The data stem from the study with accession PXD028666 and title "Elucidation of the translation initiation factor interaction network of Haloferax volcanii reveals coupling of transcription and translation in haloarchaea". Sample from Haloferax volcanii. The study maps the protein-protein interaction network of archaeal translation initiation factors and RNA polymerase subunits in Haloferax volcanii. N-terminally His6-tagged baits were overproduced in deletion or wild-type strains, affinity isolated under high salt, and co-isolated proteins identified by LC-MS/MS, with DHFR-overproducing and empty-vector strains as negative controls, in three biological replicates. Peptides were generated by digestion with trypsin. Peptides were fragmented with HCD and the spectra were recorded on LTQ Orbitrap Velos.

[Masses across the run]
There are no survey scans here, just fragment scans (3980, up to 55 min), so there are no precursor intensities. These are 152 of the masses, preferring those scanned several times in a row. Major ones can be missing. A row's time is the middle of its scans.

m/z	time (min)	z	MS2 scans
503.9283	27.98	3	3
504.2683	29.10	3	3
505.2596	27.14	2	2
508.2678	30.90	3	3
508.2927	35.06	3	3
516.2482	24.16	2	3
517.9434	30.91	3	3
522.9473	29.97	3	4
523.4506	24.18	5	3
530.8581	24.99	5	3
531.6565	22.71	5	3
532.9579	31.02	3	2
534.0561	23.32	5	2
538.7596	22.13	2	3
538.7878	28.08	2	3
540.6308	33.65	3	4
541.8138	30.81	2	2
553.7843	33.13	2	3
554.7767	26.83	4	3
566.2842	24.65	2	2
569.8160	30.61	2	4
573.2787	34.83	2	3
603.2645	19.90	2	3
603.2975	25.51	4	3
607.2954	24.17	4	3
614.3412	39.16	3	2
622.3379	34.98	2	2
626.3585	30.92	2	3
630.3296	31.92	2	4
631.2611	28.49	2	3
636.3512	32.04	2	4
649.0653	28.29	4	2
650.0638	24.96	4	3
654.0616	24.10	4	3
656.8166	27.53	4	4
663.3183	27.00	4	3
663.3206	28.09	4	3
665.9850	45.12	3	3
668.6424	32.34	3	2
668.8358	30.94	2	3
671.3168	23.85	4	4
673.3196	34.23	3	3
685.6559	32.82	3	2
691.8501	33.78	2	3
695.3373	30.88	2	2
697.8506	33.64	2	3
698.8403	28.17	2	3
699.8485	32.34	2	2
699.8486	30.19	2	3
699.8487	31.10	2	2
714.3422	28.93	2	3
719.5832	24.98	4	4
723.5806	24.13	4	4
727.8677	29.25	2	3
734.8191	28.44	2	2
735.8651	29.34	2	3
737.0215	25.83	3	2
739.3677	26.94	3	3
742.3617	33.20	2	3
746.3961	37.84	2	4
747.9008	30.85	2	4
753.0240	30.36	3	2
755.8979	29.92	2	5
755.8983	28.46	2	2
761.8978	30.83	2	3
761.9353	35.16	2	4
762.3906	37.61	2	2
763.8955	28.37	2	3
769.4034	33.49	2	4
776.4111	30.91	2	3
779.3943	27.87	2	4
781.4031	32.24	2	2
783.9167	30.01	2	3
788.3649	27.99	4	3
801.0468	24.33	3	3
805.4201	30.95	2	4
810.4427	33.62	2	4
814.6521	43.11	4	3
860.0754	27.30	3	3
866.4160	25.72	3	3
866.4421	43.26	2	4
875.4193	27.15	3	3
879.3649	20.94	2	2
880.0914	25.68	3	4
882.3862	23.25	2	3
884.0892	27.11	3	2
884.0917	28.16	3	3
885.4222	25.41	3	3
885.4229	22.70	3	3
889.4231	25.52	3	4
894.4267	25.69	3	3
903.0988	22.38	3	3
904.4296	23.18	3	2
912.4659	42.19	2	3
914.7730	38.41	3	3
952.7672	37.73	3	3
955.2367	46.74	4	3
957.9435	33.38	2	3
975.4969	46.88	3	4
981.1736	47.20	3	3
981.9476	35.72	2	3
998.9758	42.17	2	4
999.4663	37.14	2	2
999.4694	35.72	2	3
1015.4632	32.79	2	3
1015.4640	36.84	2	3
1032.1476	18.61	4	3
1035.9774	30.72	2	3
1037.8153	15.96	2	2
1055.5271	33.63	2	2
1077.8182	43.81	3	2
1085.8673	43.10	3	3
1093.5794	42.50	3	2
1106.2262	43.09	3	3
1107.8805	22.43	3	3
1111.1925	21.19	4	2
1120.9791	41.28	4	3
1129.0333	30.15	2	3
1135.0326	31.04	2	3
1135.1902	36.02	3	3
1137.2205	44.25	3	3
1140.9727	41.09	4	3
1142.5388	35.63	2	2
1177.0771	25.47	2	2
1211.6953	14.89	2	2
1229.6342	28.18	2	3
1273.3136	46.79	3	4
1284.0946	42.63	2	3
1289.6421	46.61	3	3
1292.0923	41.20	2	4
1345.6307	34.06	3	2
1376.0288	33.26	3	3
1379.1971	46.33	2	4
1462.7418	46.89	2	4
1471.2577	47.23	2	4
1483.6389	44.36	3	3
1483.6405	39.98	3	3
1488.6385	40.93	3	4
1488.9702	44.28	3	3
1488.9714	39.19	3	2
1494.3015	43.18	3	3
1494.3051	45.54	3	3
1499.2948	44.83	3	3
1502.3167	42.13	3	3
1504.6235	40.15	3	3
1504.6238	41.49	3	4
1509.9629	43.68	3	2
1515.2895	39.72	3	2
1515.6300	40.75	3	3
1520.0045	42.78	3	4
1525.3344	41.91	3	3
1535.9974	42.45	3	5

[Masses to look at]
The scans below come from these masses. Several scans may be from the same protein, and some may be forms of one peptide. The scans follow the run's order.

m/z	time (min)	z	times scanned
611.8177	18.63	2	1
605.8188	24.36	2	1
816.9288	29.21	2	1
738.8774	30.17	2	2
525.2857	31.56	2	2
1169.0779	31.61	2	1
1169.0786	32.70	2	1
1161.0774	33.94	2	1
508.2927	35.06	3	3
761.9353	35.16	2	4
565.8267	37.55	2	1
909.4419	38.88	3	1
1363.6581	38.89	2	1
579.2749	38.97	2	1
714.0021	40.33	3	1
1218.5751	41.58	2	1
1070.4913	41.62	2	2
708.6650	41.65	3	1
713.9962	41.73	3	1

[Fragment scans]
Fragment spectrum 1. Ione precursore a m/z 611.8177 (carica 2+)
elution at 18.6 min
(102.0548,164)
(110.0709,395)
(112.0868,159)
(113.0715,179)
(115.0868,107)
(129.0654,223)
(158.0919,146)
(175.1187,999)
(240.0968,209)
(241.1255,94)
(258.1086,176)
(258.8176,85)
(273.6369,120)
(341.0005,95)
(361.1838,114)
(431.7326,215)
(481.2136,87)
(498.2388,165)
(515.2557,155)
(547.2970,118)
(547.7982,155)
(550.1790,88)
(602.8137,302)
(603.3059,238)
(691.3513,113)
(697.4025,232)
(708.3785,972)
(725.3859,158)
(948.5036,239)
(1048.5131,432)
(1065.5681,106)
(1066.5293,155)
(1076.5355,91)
Top hit: EQTRPIHADR (confident)
Source protein: ATP-binding protein (JK351_12610, A0A8T5CEP5)
Identified fragments: y1 (175.1187); y3 (361.1838); y4 (498.2388); y6 (708.3785); y9(2+) (547.2970); b2 (258.1086); b4 (515.2557); b6 (725.3859); b7(2+) (431.7326); b9 (1048.5131); y1-NH3 (158.0919); y4-NH3 (481.2136); y6-NH3 (691.3513); y8-NH3 (948.5036); b2-H2O (240.0968); a1 (102.0548); a6 (697.4025); parent-H2O(2+) (602.8137); parent-NH3(2+) (603.3059); immonium H (110.0709); immonium R-NH3 (112.0868); y9(2+) M+1 (547.7982)

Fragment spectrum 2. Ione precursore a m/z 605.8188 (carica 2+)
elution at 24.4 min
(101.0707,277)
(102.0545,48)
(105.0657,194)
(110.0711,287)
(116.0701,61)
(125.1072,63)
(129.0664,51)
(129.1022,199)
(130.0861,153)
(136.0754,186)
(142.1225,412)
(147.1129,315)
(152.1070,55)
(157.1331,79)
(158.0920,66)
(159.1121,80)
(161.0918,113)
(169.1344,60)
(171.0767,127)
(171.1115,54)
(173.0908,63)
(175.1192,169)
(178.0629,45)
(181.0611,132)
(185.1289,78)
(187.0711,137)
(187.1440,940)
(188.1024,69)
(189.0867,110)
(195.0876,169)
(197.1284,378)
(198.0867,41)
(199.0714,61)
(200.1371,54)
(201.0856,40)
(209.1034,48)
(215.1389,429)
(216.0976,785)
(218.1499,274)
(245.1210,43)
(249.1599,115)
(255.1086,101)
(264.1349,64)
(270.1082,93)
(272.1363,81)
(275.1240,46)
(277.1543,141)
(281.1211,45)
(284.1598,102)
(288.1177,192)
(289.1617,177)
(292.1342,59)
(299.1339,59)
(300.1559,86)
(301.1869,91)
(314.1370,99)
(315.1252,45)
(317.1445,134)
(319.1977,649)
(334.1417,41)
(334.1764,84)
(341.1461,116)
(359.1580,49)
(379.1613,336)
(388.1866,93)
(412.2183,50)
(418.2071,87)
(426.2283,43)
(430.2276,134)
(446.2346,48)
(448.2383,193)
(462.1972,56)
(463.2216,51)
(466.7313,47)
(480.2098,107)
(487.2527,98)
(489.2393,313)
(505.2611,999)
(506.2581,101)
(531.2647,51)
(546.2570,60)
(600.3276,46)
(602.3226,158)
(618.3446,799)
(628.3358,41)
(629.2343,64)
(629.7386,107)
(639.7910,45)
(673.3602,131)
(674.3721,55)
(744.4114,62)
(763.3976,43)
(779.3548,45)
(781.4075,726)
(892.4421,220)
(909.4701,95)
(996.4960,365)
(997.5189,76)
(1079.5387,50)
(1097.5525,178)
Top hit: ITSQYLGETAK (confident)
Source protein: ATP-binding protein (JK351_12610, A0A8T5CEP5)
Identified fragments: y1 (147.1129); y2 (218.1499); y3 (319.1977); y4 (448.2383); y5 (505.2611); y6 (618.3446); y7 (781.4075); y8 (909.4701); y9 (996.4960); y10 (1097.5525); b2 (215.1389); b4 (430.2276); b7 (763.3976); b8 (892.4421); y1-H2O (129.1022); y1-NH3 (130.0861); y2-H2O (200.1371); y3-H2O (301.1869); y5-H2O (487.2527); y8-H2O(2+) (446.2346); y10-H2O (1079.5387); b2-H2O (197.1284); b3-H2O (284.1598); b4-H2O (412.2183); a2 (187.1440); int TS-CO (161.0918); int TS-H2O (171.0767); int LG (171.1115); int TA (173.0908); int GE (187.0711); int SQ-CO (188.1024); int TS (189.0867); int SQ-H2O (198.0867); int SQ (216.0976); int YL-CO (249.1599); int GET-H2O (270.1082); int YL (277.1543); int GET (288.1177); int TSQ-H2O (299.1339); int LGE (300.1559); int TSQ (317.1445); int YLG (334.1764); int GETA (359.1580); int SQY (379.1613); int YLGE (463.2216); int TSQY (480.2098); immonium Q (101.0707); immonium E (102.0545); immonium Y (136.0754)

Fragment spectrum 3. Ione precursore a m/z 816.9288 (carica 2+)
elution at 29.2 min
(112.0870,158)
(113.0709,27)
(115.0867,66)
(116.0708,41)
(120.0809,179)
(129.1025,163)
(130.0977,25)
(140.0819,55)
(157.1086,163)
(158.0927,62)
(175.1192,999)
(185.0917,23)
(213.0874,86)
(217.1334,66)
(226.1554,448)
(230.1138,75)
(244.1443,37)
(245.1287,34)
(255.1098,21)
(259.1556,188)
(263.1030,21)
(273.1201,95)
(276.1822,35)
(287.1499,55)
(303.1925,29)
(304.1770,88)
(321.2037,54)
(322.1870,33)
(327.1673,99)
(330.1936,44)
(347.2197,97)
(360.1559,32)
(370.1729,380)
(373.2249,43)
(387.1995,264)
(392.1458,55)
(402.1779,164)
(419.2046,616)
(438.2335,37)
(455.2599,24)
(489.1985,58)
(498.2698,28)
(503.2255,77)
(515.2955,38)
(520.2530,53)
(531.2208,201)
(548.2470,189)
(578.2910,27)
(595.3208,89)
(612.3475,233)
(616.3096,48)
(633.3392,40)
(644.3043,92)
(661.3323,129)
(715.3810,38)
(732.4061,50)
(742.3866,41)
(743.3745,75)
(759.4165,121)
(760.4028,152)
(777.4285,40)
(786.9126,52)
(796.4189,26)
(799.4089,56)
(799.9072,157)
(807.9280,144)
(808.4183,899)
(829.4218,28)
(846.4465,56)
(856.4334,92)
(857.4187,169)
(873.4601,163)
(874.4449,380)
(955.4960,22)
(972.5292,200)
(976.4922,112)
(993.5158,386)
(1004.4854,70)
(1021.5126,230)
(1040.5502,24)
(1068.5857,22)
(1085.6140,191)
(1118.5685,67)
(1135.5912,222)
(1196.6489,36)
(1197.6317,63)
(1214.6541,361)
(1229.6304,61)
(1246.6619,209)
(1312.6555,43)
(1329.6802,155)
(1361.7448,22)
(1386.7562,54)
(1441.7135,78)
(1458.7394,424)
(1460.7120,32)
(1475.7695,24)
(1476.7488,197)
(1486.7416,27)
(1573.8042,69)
Top hit: RFDEIVNFPKPDR (confident)
Source protein: ATP-binding protein (JK351_12610, A0A8T5CEP5)
Identified fragments: y1 (175.1192); y3 (387.1995); y4 (515.2955); y5 (612.3475); y6 (759.4165); y7 (873.4601); y8 (972.5292); y9 (1085.6140); y10 (1214.6541); y11 (1329.6802); y12 (1476.7488); b2 (304.1770); b3 (419.2046); b4 (548.2470); b5 (661.3323); b6 (760.4028); b7 (874.4449); b8 (1021.5126); b9 (1118.5685); b10 (1246.6619); b12 (1458.7394); y1-H2O (157.1086); y1-NH3 (158.0927); y2-NH3 (273.1201); y3-NH3 (370.1729); y4-NH3 (498.2698); y5-NH3 (595.3208); y8-NH3 (955.4960); y9-NH3 (1068.5857); y10-H2O (1196.6489); y10-NH3 (1197.6317); y11-NH3 (1312.6555); b2-NH3 (287.1499); b3-NH3 (402.1779); b4-NH3 (531.2208); b5-NH3 (644.3043); b6-H2O (742.3866); b6-NH3 (743.3745); b7-H2O (856.4334); b7-NH3 (857.4187); b8-NH3 (1004.4854); b10-NH3 (1229.6304); b12-NH3 (1441.7135); a2 (276.1822); a4 (520.2530); a5 (633.3392); a6 (732.4061); a7 (846.4465); a8 (993.5158); parent-H2O(2+) (807.9280); parent-NH3(2+) (808.4183); int PD-CO (185.0917); int PD (213.0874); int FP-CO (217.1334); int PK (226.1554); int FP (245.1287); int FD (263.1030); int FPK (373.2249); int FDE (392.1458); int PKPD (438.2335); immonium R-NH3 (112.0870); immonium F (120.0809)

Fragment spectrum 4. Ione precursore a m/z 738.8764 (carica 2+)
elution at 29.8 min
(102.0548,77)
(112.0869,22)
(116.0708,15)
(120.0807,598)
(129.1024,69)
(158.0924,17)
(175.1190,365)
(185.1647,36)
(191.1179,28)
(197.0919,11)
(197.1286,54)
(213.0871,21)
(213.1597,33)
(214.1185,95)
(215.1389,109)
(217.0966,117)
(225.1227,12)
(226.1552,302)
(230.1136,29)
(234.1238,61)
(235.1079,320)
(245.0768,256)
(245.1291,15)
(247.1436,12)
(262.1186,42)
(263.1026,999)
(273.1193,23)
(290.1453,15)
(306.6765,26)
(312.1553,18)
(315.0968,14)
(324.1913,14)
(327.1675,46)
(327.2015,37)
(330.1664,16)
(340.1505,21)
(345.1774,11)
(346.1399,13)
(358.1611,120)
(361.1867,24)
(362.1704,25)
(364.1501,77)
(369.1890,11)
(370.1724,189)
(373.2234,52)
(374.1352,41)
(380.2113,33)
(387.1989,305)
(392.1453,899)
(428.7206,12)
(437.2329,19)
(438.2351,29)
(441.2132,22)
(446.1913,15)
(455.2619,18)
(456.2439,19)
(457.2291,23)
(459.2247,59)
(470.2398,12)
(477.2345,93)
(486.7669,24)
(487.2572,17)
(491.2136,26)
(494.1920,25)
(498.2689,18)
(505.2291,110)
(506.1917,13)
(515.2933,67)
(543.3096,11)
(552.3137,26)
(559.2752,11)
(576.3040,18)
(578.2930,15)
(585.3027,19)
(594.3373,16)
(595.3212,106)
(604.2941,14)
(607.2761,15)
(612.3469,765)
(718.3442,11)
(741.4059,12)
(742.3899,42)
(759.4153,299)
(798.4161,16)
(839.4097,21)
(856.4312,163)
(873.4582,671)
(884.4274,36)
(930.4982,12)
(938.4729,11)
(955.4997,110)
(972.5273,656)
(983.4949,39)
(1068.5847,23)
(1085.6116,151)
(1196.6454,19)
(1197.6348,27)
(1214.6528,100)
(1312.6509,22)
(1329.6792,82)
Relative to scan 3, this peptide measures about 156.10 Da lighter. Shared peaks include that scan's y4, y5, y6, y7, y8, y9, y10 and y11. Shifted by that mass: scan 3's b3 to 263.1026 (b2 here), b4 to 392.1453 (b3 here), b5 to 505.2291 (b4 here), b6 to 604.2941 (b5 here), b7 to 718.3442 (b6 here).
Top hit: FDEIVNFPKPDR (confident)
Source protein: ATP-binding protein (JK351_12610, A0A8T5CEP5)
Identified fragments: y1 (175.1190); y2 (290.1453); y3 (387.1989); y4 (515.2933); y5 (612.3469); y6 (759.4153); y6(2+) (380.2113); y7 (873.4582); y7(2+) (437.2329); y8 (972.5273); y8(2+) (486.7669); y9 (1085.6116); y9(2+) (543.3096); y10 (1214.6528); y11 (1329.6792); b2 (263.1026); b3 (392.1453); b4 (505.2291); b5 (604.2941); b6 (718.3442); y1-NH3 (158.0924); y2-NH3 (273.1193); y3-H2O (369.1890); y3-NH3 (370.1724); y4-NH3 (498.2689); y5-H2O (594.3373); y5-NH3 (595.3212); y6-H2O (741.4059); y6-NH3 (742.3899); y7-NH3 (856.4312); y7-NH3(2+) (428.7206); y8-NH3 (955.4997); y9-NH3 (1068.5847); y10-H2O (1196.6454); y10-NH3 (1197.6348); y11-NH3 (1312.6509); b3-H2O (374.1352); b10-H2O(2+) (585.3027); a2 (235.1079); a3 (364.1501); a4 (477.2345); a5 (576.3040); int IV-CO (185.1647); int PD (213.0871); int IV (213.1597); int VN (214.1185); int PK (226.1552); int NF-CO (234.1238); int DE (245.0768); int FP (245.1291); int NF (262.1186); int IVN (327.2015); int DEI-H2O (340.1505); int DEI (358.1611); int VNF (361.1867); int FPK (373.2234); int PKPD (438.2351); int EIVN (456.2439); int DEIV (457.2291); immonium E (102.0548); immonium R-NH3 (112.0869); immonium F (120.0807)

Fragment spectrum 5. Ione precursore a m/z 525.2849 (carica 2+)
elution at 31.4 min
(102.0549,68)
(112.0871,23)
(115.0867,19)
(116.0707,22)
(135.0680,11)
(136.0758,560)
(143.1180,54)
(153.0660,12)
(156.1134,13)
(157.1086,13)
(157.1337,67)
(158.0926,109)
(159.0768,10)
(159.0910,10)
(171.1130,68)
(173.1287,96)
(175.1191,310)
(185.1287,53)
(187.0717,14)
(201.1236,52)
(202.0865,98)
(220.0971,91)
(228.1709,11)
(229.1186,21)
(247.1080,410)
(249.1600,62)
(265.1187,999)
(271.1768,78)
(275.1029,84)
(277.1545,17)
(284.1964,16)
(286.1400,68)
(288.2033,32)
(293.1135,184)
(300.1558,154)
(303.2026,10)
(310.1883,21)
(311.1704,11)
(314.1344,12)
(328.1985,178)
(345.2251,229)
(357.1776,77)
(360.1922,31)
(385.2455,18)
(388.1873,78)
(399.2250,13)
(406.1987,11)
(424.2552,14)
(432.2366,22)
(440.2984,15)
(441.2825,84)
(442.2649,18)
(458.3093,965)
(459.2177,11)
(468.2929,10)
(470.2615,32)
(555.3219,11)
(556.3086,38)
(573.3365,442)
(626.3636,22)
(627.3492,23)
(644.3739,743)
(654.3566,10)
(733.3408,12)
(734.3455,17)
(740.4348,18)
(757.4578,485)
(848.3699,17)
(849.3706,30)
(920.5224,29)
Top hit: EYLADIGLR (confident)
Source protein: ATP-binding protein (JK351_12610, A0A8T5CEP5)
Identified fragments: y1 (175.1191); y2 (288.2033); y3 (345.2251); y4 (458.3093); y5 (573.3365); y6 (644.3739); y7 (757.4578); y8 (920.5224); b2 (293.1135); b3 (406.1987); y1-H2O (157.1086); y1-NH3 (158.0926); y2-NH3 (271.1768); y3-NH3 (328.1985); y4-H2O (440.2984); y4-NH3 (441.2825); y5-H2O (555.3219); y5-NH3 (556.3086); y6-H2O (626.3636); y6-NH3 (627.3492); y7-NH3 (740.4348); b2-H2O (275.1029); b3-H2O (388.1873); a1 (102.0549); a2 (265.1187); int IG-CO (143.1180); int LA-CO (157.1337); int AD-CO (159.0768); int IG (171.1130); int LA (185.1287); int AD (187.0717); int DI-CO (201.1236); int DI (229.1186); int YL-CO (249.1600); int YL (277.1545); int IGL (284.1964); int DIG (286.1400); int LAD (300.1558); int ADIG (357.1776); int DIGL (399.2250); immonium R-NH3 (112.0871); immonium Y (136.0758)

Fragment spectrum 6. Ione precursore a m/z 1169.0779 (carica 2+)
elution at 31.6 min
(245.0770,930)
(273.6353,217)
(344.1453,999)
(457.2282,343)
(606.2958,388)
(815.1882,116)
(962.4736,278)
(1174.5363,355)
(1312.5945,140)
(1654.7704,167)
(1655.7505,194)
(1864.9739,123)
Top hit: DEVILIGATNHPDQLDSAAW[+15.9949]R (unlikely)
Source protein: ATP-binding protein (JK351_12610, A0A8T5CEP5), if the peptide is right
Identified fragments: y5 (606.2958); y8 (962.4736); y10 (1174.5363); y15 (1654.7704); b2 (245.0770); b3 (344.1453); b4 (457.2282)

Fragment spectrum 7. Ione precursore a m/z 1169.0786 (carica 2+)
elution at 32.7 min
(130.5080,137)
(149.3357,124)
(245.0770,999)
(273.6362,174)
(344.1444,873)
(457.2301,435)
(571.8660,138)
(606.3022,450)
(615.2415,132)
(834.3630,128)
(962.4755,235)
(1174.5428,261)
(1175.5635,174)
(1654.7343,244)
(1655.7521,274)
Top hit: DEVILIGATNHPDQLDSAAW[+15.9949]R (unlikely)
Source protein: ATP-binding protein (JK351_12610, A0A8T5CEP5), if the peptide is right
Identified fragments: y5 (606.3022); y8 (962.4755); y10 (1174.5428); y15 (1654.7343); b2 (245.0770); b3 (344.1444); b4 (457.2301)

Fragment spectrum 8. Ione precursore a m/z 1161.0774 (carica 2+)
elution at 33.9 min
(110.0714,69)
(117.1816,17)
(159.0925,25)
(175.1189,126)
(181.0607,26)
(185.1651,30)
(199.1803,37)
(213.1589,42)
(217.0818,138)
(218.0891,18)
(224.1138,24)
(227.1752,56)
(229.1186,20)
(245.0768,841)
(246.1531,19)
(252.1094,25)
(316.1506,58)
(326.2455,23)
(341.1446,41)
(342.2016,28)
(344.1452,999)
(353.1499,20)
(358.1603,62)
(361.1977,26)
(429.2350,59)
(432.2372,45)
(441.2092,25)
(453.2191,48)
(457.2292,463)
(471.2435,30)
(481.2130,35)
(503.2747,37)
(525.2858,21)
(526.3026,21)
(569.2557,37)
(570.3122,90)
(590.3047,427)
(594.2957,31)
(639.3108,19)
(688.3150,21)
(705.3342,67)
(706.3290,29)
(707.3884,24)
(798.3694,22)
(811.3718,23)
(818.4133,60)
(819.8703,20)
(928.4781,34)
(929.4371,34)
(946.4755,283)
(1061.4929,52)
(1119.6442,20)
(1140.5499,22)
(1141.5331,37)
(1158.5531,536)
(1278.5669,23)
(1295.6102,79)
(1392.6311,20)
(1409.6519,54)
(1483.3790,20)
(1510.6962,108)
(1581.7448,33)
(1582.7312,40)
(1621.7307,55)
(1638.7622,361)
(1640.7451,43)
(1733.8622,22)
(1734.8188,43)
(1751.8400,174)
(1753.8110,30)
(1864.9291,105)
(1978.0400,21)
Top hit: DEVILIGATNHPDQLDSAAWR (confident)
Source protein: ATP-binding protein (JK351_12610, A0A8T5CEP5)
Identified fragments: y1 (175.1189); y2 (361.1977); y3 (432.2372); y4 (503.2747); y5 (590.3047); y6 (705.3342); y7 (818.4133); y8 (946.4755); y9 (1061.4929); y10 (1158.5531); y11 (1295.6102); y12 (1409.6519); y13 (1510.6962); y14 (1581.7448); y15 (1638.7622); y16 (1751.8400); y17 (1864.9291); b2 (245.0768); b3 (344.1452); b4 (457.2292); b5 (570.3122); y8-NH3 (929.4371); y10-H2O (1140.5499); y10-NH3 (1141.5331); y11-H2O(2+) (639.3108); y12-NH3 (1392.6311); y15-NH3 (1621.7307); y15-NH3(2+) (811.3718); y16-NH3 (1734.8188); a2 (217.0818); a3 (316.1506); a4 (429.2350); int VI-CO (185.1651); int IL-CO (199.1803); int VI (213.1589); int NH-CO (224.1138); int IL (227.1752); int EV (229.1186); int NH (252.1094); int VIL (326.2455); int PDQ (341.1446); int EVI (342.2016); int PDQLD (569.2557); immonium H (110.0714); immonium W (159.0925)

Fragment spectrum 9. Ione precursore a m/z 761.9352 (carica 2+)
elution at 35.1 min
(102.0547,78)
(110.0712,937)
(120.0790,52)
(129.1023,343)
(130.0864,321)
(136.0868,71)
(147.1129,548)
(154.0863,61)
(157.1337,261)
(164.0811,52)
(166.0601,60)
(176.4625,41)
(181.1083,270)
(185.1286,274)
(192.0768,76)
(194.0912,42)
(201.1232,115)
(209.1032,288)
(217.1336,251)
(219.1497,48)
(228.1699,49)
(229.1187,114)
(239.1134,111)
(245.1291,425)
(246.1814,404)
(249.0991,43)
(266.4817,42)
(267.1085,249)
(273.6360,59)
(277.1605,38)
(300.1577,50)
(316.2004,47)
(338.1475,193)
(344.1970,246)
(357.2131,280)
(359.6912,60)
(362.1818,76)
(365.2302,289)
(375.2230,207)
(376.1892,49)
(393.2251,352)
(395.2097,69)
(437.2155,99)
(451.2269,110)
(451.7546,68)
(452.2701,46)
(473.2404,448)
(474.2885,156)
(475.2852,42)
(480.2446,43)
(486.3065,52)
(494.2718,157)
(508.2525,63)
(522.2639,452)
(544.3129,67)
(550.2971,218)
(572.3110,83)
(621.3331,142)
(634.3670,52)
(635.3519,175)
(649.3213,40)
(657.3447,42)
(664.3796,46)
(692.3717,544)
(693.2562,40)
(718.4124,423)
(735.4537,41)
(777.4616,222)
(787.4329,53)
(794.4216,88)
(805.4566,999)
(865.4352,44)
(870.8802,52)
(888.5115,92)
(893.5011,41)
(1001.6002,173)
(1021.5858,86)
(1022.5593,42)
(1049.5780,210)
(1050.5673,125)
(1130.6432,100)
Top hit: ALAHELGLPFVEVK (confident)
Source protein: ATP-binding protein (JK351_12610, A0A8T5CEP5)
Identified fragments: y1 (147.1129); y2 (246.1814); y3 (375.2230); y4 (474.2885); y6 (718.4124); y8 (888.5115); y9 (1001.6002); y10 (1130.6432); b2 (185.1286); b4 (393.2251); b5 (522.2639); b6 (635.3519); b7 (692.3717); b8 (805.4566); b9(2+) (451.7546); b10 (1049.5780); y1-H2O (129.1023); y1-NH3 (130.0864); y3-H2O (357.2131); a2 (157.1337); a3 (228.1699); a4 (365.2302); a5 (494.2718); a7 (664.3796); a8 (777.4616); a10 (1021.5858); int AH-CO (181.1083); int VE-CO (201.1232); int AH (209.1032); int PF-CO (217.1336); int VE (229.1187); int HE-CO (239.1134); int PF (245.1291); int HE-H2O (249.0991); int HE (267.1085); int ELG (300.1577); int AHE (338.1475); int PFV (344.1970); int FVE (376.1892); int HELG (437.2155); int LAHE (451.2269); int PFVE (473.2404); int PFVEV (572.3110); immonium E (102.0547); immonium H (110.0712); immonium F (120.0790)

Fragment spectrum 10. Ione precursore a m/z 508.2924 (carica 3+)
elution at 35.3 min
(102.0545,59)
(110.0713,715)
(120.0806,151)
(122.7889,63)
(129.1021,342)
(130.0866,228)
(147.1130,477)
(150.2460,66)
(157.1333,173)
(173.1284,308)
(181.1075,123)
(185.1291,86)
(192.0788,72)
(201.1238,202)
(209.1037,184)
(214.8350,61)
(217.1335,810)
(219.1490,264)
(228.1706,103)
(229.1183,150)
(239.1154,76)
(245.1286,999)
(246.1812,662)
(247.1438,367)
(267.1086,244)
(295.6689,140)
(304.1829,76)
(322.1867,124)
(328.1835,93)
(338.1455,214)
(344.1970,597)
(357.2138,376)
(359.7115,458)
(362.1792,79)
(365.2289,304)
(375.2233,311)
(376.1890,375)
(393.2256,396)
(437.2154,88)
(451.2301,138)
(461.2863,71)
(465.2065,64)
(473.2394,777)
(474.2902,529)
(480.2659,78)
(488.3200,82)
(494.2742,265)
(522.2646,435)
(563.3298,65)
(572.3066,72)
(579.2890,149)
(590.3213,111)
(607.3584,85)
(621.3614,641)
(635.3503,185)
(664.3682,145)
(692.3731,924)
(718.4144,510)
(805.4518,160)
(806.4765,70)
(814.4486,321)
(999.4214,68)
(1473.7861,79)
The same neutral mass as scan 9, at another charge and at about the same time. Recurring here: that scan's b6, b7, b8, y1, y2, y3, y4 and y6.
Top hit: ALAHELGLPFVEVK (confident)
Source protein: ATP-binding protein (JK351_12610, A0A8T5CEP5)
Identified fragments: y1 (147.1130); y2 (246.1812); y3 (375.2233); y4 (474.2902); y5 (621.3614); y6 (718.4144); y6(2+) (359.7115); b2 (185.1291); b4 (393.2256); b5 (522.2646); b6 (635.3503); b7 (692.3731); b8 (805.4518); y1-H2O (129.1021); y1-NH3 (130.0866); y3-H2O (357.2138); a2 (157.1333); a3 (228.1706); a4 (365.2289); a5 (494.2742); a6 (607.3584); int AH-CO (181.1075); int VE-CO (201.1238); int AH (209.1037); int PF-CO (217.1335); int FV-CO (219.1490); int VE (229.1183); int HE-CO (239.1154); int PF (245.1286); int FV (247.1438); int HE (267.1086); int LAH (322.1867); int AHE (338.1455); int PFV (344.1970); int FVE (376.1890); int HELG (437.2154); int LAHE (451.2301); int PFVE (473.2394); int PFVEV (572.3066); immonium E (102.0545); immonium H (110.0713); immonium F (120.0806)

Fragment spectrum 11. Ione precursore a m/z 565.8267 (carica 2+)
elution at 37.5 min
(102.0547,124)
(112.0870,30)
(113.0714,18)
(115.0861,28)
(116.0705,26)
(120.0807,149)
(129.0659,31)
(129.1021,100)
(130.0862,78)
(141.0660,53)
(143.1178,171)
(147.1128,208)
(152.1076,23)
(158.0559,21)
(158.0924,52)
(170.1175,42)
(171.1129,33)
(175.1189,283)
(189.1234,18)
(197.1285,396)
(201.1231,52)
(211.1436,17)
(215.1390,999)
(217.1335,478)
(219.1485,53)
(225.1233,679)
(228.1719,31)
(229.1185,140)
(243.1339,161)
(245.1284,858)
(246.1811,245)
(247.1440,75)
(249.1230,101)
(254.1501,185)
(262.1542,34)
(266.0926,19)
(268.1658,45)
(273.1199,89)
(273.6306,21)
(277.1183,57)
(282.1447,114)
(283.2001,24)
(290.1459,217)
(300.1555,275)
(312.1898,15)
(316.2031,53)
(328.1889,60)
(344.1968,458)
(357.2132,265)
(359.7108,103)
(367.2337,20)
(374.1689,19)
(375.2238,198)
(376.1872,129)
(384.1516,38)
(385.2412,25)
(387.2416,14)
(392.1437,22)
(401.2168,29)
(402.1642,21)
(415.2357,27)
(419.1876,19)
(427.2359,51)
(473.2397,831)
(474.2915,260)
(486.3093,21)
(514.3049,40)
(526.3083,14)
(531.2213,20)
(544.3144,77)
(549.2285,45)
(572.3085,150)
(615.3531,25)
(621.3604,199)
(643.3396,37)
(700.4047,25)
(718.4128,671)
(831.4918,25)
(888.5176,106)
Against scan 10, the neutral mass is about 392.22 Da lighter. Recurring here: scan 10's y1, y2, y3, y4, y5, y6 and y6(2+). Moved by the same mass: scan 10's b6 to 243.1339 (b2 here), b7 to 300.1555 (b3 here).
Top hit: ELGLPFVEVK (confident)
Source protein: ATP-binding protein (JK351_12610, A0A8T5CEP5)
Identified fragments: y1 (147.1128); y2 (246.1811); y3 (375.2238); y4 (474.2915); y5 (621.3604); y6 (718.4128); y6(2+) (359.7108); y7 (831.4918); y8 (888.5176); b2 (243.1339); b3 (300.1555); y1-H2O (129.1021); y1-NH3 (130.0862); y2-H2O (228.1719); y3-H2O (357.2132); y6-H2O (700.4047); b2-H2O (225.1233); b3-H2O (282.1447); a1 (102.0547); a2 (215.1390); int LG-CO (143.1178); int LG (171.1129); int VE-CO (201.1231); int LP (211.1436); int PF-CO (217.1335); int FV-CO (219.1485); int VE (229.1185); int PF (245.1284); int FV (247.1440); int GLP (268.1658); int VEV (328.1889); int PFV (344.1968); int FVE (376.1872); int GLPF (415.2357); int PFVE (473.2397); int PFVEV (572.3085); immonium F (120.0807)

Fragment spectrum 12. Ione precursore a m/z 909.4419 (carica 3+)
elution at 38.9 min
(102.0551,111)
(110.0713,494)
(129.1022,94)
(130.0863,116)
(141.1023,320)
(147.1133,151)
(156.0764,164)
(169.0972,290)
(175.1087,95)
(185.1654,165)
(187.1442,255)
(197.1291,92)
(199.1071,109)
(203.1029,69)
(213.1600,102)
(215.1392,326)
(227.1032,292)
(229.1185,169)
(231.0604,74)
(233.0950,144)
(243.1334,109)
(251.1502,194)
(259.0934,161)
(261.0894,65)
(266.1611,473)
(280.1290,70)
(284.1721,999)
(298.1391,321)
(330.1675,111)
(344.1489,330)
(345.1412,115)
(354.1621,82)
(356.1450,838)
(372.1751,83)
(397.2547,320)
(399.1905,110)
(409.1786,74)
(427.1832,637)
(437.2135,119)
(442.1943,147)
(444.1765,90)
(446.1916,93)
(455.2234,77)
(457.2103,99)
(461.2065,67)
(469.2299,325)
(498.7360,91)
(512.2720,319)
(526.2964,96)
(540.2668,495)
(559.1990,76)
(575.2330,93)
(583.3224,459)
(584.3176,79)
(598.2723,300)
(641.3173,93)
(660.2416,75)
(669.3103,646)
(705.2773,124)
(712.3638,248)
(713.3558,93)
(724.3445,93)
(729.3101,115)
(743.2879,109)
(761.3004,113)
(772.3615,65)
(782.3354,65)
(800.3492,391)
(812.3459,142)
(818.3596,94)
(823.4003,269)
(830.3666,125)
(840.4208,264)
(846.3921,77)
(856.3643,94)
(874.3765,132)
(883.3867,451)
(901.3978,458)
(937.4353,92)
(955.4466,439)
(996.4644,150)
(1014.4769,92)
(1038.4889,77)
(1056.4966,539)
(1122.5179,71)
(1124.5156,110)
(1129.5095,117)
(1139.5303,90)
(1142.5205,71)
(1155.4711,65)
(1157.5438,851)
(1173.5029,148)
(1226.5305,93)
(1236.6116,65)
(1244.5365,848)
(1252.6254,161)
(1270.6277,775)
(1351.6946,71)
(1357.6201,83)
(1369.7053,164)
Top hit: APEEIEMTLDDLVLTTDQEGEIHK (likely); PAEEIEMTLDDLVLTTDQEGEIHK (unlikely)
Source protein: ATP-binding protein (JK351_12610, A0A8T5CEP5), if the peptide is right
Identified fragments (top candidate): y1 (147.1133); y2 (284.1721); y3 (397.2547); y4 (526.2964); y5 (583.3224); y6 (712.3638); y7 (840.4208); y8 (955.4466); y9 (1056.4966); y10 (1157.5438); y11 (1270.6277); y12 (1369.7053); b2 (169.0972); b3 (298.1391); b4 (427.1832); b5 (540.2668); b6 (669.3103); b7 (800.3492); b8 (901.3978); b9 (1014.4769); b10 (1129.5095); b11 (1244.5365); b12 (1357.6201); y1-H2O (129.1022); y1-NH3 (130.0863); y2-H2O (266.1611); y7-NH3 (823.4003); y8-H2O (937.4353); y9-H2O (1038.4889); y10-H2O (1139.5303); y11-H2O (1252.6254); y12-H2O (1351.6946); b3-H2O (280.1290); b7-H2O (782.3354); b8-H2O (883.3867); b9-H2O (996.4644); b11-H2O (1226.5305); a2 (141.1023); a4 (399.1905); a5 (512.2720); a6 (641.3173); int TT-CO (175.1087); int LV-CO (185.1654); int TL-CO (187.1442); int TL-H2O (197.1291); int PE-CO (199.1071); int TT (203.1029); int LV (213.1600); int TL (215.1392); int PE (227.1032); int LD (229.1185); int DD (231.0604); int MT (233.0950); int EI (243.1334); int IH (251.1502); int EE (259.0934); int EM (261.0894); int TLD (330.1675); int TDQ (345.1412); int PEE (356.1450); int EEI (372.1751); int GEIH (437.2135); int QEGE (444.1765); int TTDQ (446.1916); int MTLD (461.2065); int PEEI (469.2299); int PEEIE (598.2723); int PEEIEM (729.3101); immonium E (102.0551); immonium H (110.0713)

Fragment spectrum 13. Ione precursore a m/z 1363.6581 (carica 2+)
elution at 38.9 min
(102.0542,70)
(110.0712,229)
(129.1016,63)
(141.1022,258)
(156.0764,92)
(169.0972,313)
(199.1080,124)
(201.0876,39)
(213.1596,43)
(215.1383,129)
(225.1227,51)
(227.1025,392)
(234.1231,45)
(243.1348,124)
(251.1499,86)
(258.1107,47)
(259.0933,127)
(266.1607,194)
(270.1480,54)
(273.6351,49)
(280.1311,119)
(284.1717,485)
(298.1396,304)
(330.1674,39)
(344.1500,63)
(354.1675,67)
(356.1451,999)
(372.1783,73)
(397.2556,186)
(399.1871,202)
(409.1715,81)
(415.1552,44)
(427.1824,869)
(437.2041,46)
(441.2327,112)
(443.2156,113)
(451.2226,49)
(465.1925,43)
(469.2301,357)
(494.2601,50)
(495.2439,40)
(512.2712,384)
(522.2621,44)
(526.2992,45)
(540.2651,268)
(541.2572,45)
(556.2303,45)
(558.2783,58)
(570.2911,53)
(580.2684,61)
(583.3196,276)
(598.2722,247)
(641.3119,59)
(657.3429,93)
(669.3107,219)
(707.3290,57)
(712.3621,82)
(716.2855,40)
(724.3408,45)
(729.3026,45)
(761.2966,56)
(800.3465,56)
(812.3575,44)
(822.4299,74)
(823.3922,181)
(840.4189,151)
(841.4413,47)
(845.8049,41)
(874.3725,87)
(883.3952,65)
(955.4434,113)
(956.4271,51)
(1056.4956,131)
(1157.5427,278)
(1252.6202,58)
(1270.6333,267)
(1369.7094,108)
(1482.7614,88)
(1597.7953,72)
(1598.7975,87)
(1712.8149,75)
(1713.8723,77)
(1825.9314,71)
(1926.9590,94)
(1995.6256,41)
Top hit: APEEIEMTLDDLVLTTDQEGEIHK (confident)
Source protein: ATP-binding protein (JK351_12610, A0A8T5CEP5)
Identified fragments: y2 (284.1717); y3 (397.2556); y4 (526.2992); y5 (583.3196); y6 (712.3621); y7 (840.4189); y8 (955.4434); y9 (1056.4956); y10 (1157.5427); y11 (1270.6333); y12 (1369.7094); y13 (1482.7614); y14 (1597.7953); y15 (1712.8149); y16 (1825.9314); y17 (1926.9590); b2 (169.0972); b3 (298.1396); b4 (427.1824); b5 (540.2651); b6 (669.3107); b7 (800.3465); y1-H2O (129.1016); y2-H2O (266.1607); y7-NH3 (823.3922); y11-H2O (1252.6202); b3-H2O (280.1311); b4-H2O (409.1715); b5-H2O (522.2621); b8-H2O (883.3952); a2 (141.1022); a3 (270.1480); a4 (399.1871); a5 (512.2712); a6 (641.3119); int PE-CO (199.1080); int LV (213.1596); int TL (215.1383); int EI-H2O (225.1227); int PE (227.1025); int EI (243.1348); int IH (251.1499); int QE (258.1107); int EE (259.0933); int TLD (330.1674); int EEI-H2O (354.1675); int PEE (356.1451); int EEI (372.1783); int DDLV (443.2156); int PEEI (469.2301); int PEEIE (598.2722); immonium E (102.0542); immonium H (110.0712); y14 M+1 (1598.7975)

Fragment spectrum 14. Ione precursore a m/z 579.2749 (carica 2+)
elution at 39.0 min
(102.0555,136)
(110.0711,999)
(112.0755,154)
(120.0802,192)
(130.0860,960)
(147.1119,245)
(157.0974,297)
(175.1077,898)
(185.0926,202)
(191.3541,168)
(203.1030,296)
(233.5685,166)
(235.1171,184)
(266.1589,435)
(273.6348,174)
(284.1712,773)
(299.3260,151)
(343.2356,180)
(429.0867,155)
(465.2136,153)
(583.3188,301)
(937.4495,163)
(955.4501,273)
Against scan 13, this peptide measures about 1568.77 Da lighter. The peaks in common include scan 13's y2, y5 and y8.
Top hit: TTDQEGEIHK (likely)
Source protein: ATP-binding protein (JK351_12610, A0A8T5CEP5), if the peptide is right
Identified fragments: y1 (147.1119); y2 (284.1712); y5 (583.3188); y8 (955.4501); b2 (203.1030); y1-NH3 (130.0860); y2-H2O (266.1589); y8-H2O (937.4495); b2-H2O (185.0926); a2 (175.1077); immonium E (102.0555); immonium H (110.0711)

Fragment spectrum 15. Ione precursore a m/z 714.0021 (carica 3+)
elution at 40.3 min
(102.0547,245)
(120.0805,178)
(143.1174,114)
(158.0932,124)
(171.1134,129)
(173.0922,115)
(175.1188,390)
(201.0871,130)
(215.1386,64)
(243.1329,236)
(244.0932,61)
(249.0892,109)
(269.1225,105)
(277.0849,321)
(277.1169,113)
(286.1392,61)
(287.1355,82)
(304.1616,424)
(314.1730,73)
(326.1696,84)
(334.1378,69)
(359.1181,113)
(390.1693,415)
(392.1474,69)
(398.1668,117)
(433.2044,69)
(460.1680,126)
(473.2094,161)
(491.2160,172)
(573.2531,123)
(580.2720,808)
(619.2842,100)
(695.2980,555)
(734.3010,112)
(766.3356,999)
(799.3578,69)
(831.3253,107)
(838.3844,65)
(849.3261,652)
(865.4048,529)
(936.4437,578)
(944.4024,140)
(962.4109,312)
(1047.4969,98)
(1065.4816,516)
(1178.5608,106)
Top hit: M[+15.9949]ELTQDDLLEAVADFEER (probable)
Source protein: ATP-binding protein (JK351_12610, A0A8T5CEP5)
Identified fragments: y1 (175.1188); y2 (304.1616); y3 (433.2044); y4 (580.2720); y5 (695.2980); y6 (766.3356); y7 (865.4048); y8 (936.4437); y9 (1065.4816); y10 (1178.5608); b2 (277.0849); b3 (390.1693); b4 (491.2160); b6 (734.3010); b7 (849.3261); b8 (962.4109); y1-NH3 (158.0932); y2-NH3 (287.1355); b3-CH4SO (326.1696); b4-H2O (473.2094); b7-H2O (831.3253); b8-H2O (944.4024); a2 (249.0892); int AV-CO (143.1174); int AV (171.1134); int EA-CO (173.0922); int EA (201.0871); int LT (215.1386); int EL (243.1329); int QD (244.0932); int FE (277.1169); int VAD (286.1392); int LEA (314.1730); int ADF (334.1378); int QDD (359.1181); int DFE (392.1474); int TQDD (460.1680); immonium E (102.0547); immonium F (120.0805)

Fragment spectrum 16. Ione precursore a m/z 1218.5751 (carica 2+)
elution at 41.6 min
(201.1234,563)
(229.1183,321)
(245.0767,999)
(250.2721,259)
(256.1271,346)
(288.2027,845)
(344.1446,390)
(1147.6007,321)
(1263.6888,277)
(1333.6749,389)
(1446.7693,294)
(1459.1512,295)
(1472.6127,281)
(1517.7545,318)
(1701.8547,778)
Top hit: DIDEFDPSAIADVTEGLTGSDLR (probable)
Source protein: ATP-binding protein (JK351_12610, A0A8T5CEP5)
Identified fragments: y2 (288.2027); y11 (1147.6007); y13 (1333.6749); y14 (1446.7693); y15 (1517.7545); y17 (1701.8547); b2 (229.1183); b3 (344.1446); a2 (201.1234); int DE (245.0767); int PSA (256.1271)

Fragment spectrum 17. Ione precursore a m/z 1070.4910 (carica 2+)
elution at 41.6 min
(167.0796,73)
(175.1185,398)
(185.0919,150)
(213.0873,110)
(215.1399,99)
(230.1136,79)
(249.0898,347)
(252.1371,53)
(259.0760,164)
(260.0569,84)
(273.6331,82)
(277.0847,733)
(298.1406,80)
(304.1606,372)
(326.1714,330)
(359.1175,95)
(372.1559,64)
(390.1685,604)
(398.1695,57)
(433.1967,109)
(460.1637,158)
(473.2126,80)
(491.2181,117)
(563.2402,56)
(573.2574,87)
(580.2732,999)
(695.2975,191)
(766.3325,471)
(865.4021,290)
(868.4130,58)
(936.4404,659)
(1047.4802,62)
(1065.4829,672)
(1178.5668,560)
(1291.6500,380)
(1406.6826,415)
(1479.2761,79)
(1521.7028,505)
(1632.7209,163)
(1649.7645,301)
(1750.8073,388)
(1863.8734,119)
The same neutral mass as scan 15, in a different charge state. Recurring here: that scan's y2, y4, y5, y6, y7, y8, y9 and y10.
Top hit: M[+15.9949]ELTQDDLLEAVADFEER (confident)
Source protein: ATP-binding protein (JK351_12610, A0A8T5CEP5)
Identified fragments: y1 (175.1185); y2 (304.1606); y4 (580.2732); y5 (695.2975); y6 (766.3325); y7 (865.4021); y8 (936.4404); y9 (1065.4829); y10 (1178.5668); y11 (1291.6500); y12 (1406.6826); y13 (1521.7028); y14 (1649.7645); y15 (1750.8073); b2 (277.0847); b3 (390.1685); b4 (491.2181); y4-NH3 (563.2402); y9-H2O (1047.4802); y14-NH3 (1632.7209); b2-CH4SO (213.0873); b2-H2O (259.0760); b3-CH4SO (326.1714); b3-H2O (372.1559); a2 (249.0898); int LT (215.1399); int TQ (230.1136); int QDD (359.1175); int TQDD (460.1637)

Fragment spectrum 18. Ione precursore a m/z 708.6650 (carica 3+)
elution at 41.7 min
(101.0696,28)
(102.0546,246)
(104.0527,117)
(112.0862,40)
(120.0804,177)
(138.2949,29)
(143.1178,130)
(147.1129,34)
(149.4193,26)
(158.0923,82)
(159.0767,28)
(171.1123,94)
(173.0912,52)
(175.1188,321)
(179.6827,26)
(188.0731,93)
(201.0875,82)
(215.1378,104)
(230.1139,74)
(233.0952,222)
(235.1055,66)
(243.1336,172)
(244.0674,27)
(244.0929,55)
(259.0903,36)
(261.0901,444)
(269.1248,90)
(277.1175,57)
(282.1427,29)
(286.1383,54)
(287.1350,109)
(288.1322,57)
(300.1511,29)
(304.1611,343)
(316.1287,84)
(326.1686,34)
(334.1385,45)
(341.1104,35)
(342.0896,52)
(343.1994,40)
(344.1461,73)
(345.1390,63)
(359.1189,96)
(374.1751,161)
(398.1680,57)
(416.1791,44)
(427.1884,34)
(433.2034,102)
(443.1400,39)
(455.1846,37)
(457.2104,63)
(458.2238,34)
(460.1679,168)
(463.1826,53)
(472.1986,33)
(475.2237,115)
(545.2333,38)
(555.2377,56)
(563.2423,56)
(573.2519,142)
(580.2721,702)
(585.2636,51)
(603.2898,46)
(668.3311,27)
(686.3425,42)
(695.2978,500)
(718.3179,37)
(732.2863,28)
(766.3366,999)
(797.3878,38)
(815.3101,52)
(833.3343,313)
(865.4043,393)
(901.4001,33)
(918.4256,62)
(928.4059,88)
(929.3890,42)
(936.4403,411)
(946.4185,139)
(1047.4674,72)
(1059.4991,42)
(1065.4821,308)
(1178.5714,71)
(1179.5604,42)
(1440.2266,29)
Relative to scan 17, the neutral mass is about 15.99 Da lighter. The peaks in common include scan 17's y2, y4, y5, y6, y7, y8, y9 and y10. Moved by the same mass: that scan's b2 to 261.0901, b3 to 374.1751, b4 to 475.2237.
Top hit: MELTQDDLLEAVADFEER (confident)
Source protein: ATP-binding protein (JK351_12610, A0A8T5CEP5)
Identified fragments: y1 (175.1188); y2 (304.1611); y3 (433.2034); y4 (580.2721); y5 (695.2978); y6 (766.3366); y7 (865.4043); y8 (936.4403); y9 (1065.4821); y10 (1178.5714); b2 (261.0901); b3 (374.1751); b4 (475.2237); b7 (833.3343); b8 (946.4185); b9 (1059.4991); y1-NH3 (158.0923); y2-NH3 (287.1350); y3-NH3 (416.1791); y4-NH3 (563.2423); y8-H2O (918.4256); y9-H2O (1047.4674); b4-H2O (457.2104); b5-H2O (585.2636); b8-H2O (928.4059); b8-NH3 (929.3890); a2 (233.0952); int AV-CO (143.1178); int AV (171.1123); int EA-CO (173.0912); int EA (201.0875); int LT (215.1378); int TQ (230.1139); int EL (243.1336); int QD (244.0929); int EE (259.0903); int FE (277.1175); int VAD (286.1383); int ADF (334.1385); int LTQ (343.1994); int DDL (344.1461); int TQD (345.1390); int QDD (359.1189); int LTQD (458.2238); int TQDD (460.1679); int ADFE (463.1826); immonium Q (101.0696); immonium E (102.0546); immonium M (104.0527); immonium R-NH3 (112.0862); immonium F (120.0804)

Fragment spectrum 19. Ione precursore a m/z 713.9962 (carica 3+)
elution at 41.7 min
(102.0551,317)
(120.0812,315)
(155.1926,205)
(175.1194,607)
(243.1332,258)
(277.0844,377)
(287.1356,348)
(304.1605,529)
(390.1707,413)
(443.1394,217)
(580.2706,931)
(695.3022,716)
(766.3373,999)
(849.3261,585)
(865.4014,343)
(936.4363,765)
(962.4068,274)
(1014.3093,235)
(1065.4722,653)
Same neutral mass as scan 17, in a different charge state and at about the same time. Recurring here: that scan's y1, y2, y4, y5, y6, y7, y8 and y9.
Top hit: M[+15.9949]ELTQDDLLEAVADFEER (confident)
Source protein: ATP-binding protein (JK351_12610, A0A8T5CEP5)
Identified fragments: y1 (175.1194); y2 (304.1605); y4 (580.2706); y5 (695.3022); y6 (766.3373); y7 (865.4014); y8 (936.4363); y9 (1065.4722); b2 (277.0844); b3 (390.1707); b7 (849.3261); b8 (962.4068); y2-NH3 (287.1356); int EL (243.1332); immonium E (102.0551); immonium F (120.0812)

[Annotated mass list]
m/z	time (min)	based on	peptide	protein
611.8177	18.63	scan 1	EQTRPIHADR	ATP-binding protein (A0A8T5CEP5)
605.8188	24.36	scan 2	ITSQYLGETAK	ATP-binding protein (A0A8T5CEP5)
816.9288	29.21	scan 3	RFDEIVNFPKPDR	ATP-binding protein (A0A8T5CEP5)
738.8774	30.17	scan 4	FDEIVNFPKPDR	ATP-binding protein (A0A8T5CEP5)
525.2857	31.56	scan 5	EYLADIGLR	ATP-binding protein (A0A8T5CEP5)
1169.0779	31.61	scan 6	DEVILIGATNHPDQLDSAAW[+15.9949]R (only a guess)	ATP-binding protein (A0A8T5CEP5), if the peptide is right
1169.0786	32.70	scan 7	DEVILIGATNHPDQLDSAAW[+15.9949]R (only a guess)	ATP-binding protein (A0A8T5CEP5), if the peptide is right
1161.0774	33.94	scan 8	DEVILIGATNHPDQLDSAAWR	ATP-binding protein (A0A8T5CEP5)
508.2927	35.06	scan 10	ALAHELGLPFVEVK	ATP-binding protein (A0A8T5CEP5)
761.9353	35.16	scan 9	ALAHELGLPFVEVK	ATP-binding protein (A0A8T5CEP5)
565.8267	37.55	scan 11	ELGLPFVEVK	ATP-binding protein (A0A8T5CEP5)
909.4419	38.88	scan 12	APEEIEMTLDDLVLTTDQEGEIHK (uncertain)	ATP-binding protein (A0A8T5CEP5), if the peptide is right
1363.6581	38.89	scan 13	APEEIEMTLDDLVLTTDQEGEIHK	ATP-binding protein (A0A8T5CEP5)
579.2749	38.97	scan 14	TTDQEGEIHK (uncertain)	ATP-binding protein (A0A8T5CEP5), if the peptide is right
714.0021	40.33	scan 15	M[+15.9949]ELTQDDLLEAVADFEER	ATP-binding protein (A0A8T5CEP5)
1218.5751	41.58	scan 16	DIDEFDPSAIADVTEGLTGSDLR	ATP-binding protein (A0A8T5CEP5)
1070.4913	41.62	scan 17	M[+15.9949]ELTQDDLLEAVADFEER	ATP-binding protein (A0A8T5CEP5)
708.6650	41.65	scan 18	MELTQDDLLEAVADFEER	ATP-binding protein (A0A8T5CEP5)
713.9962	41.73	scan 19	M[+15.9949]ELTQDDLLEAVADFEER	ATP-binding protein (A0A8T5CEP5)

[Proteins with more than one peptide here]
- Scans 1, 2, 3, 4, 5, 8, 9, 10, 11, 13, 15, 16, 17, 18 and 19: 11 peptides of ATP-binding protein (JK351_12610, A0A8T5CEP5). These scans cover residues 140-149, 176-199, 208-216, 237-250, 254-264, 320-353, 368-390 and 406-423 of its 474 residues. Scans 6, 7, 12 and 14 may belong here too.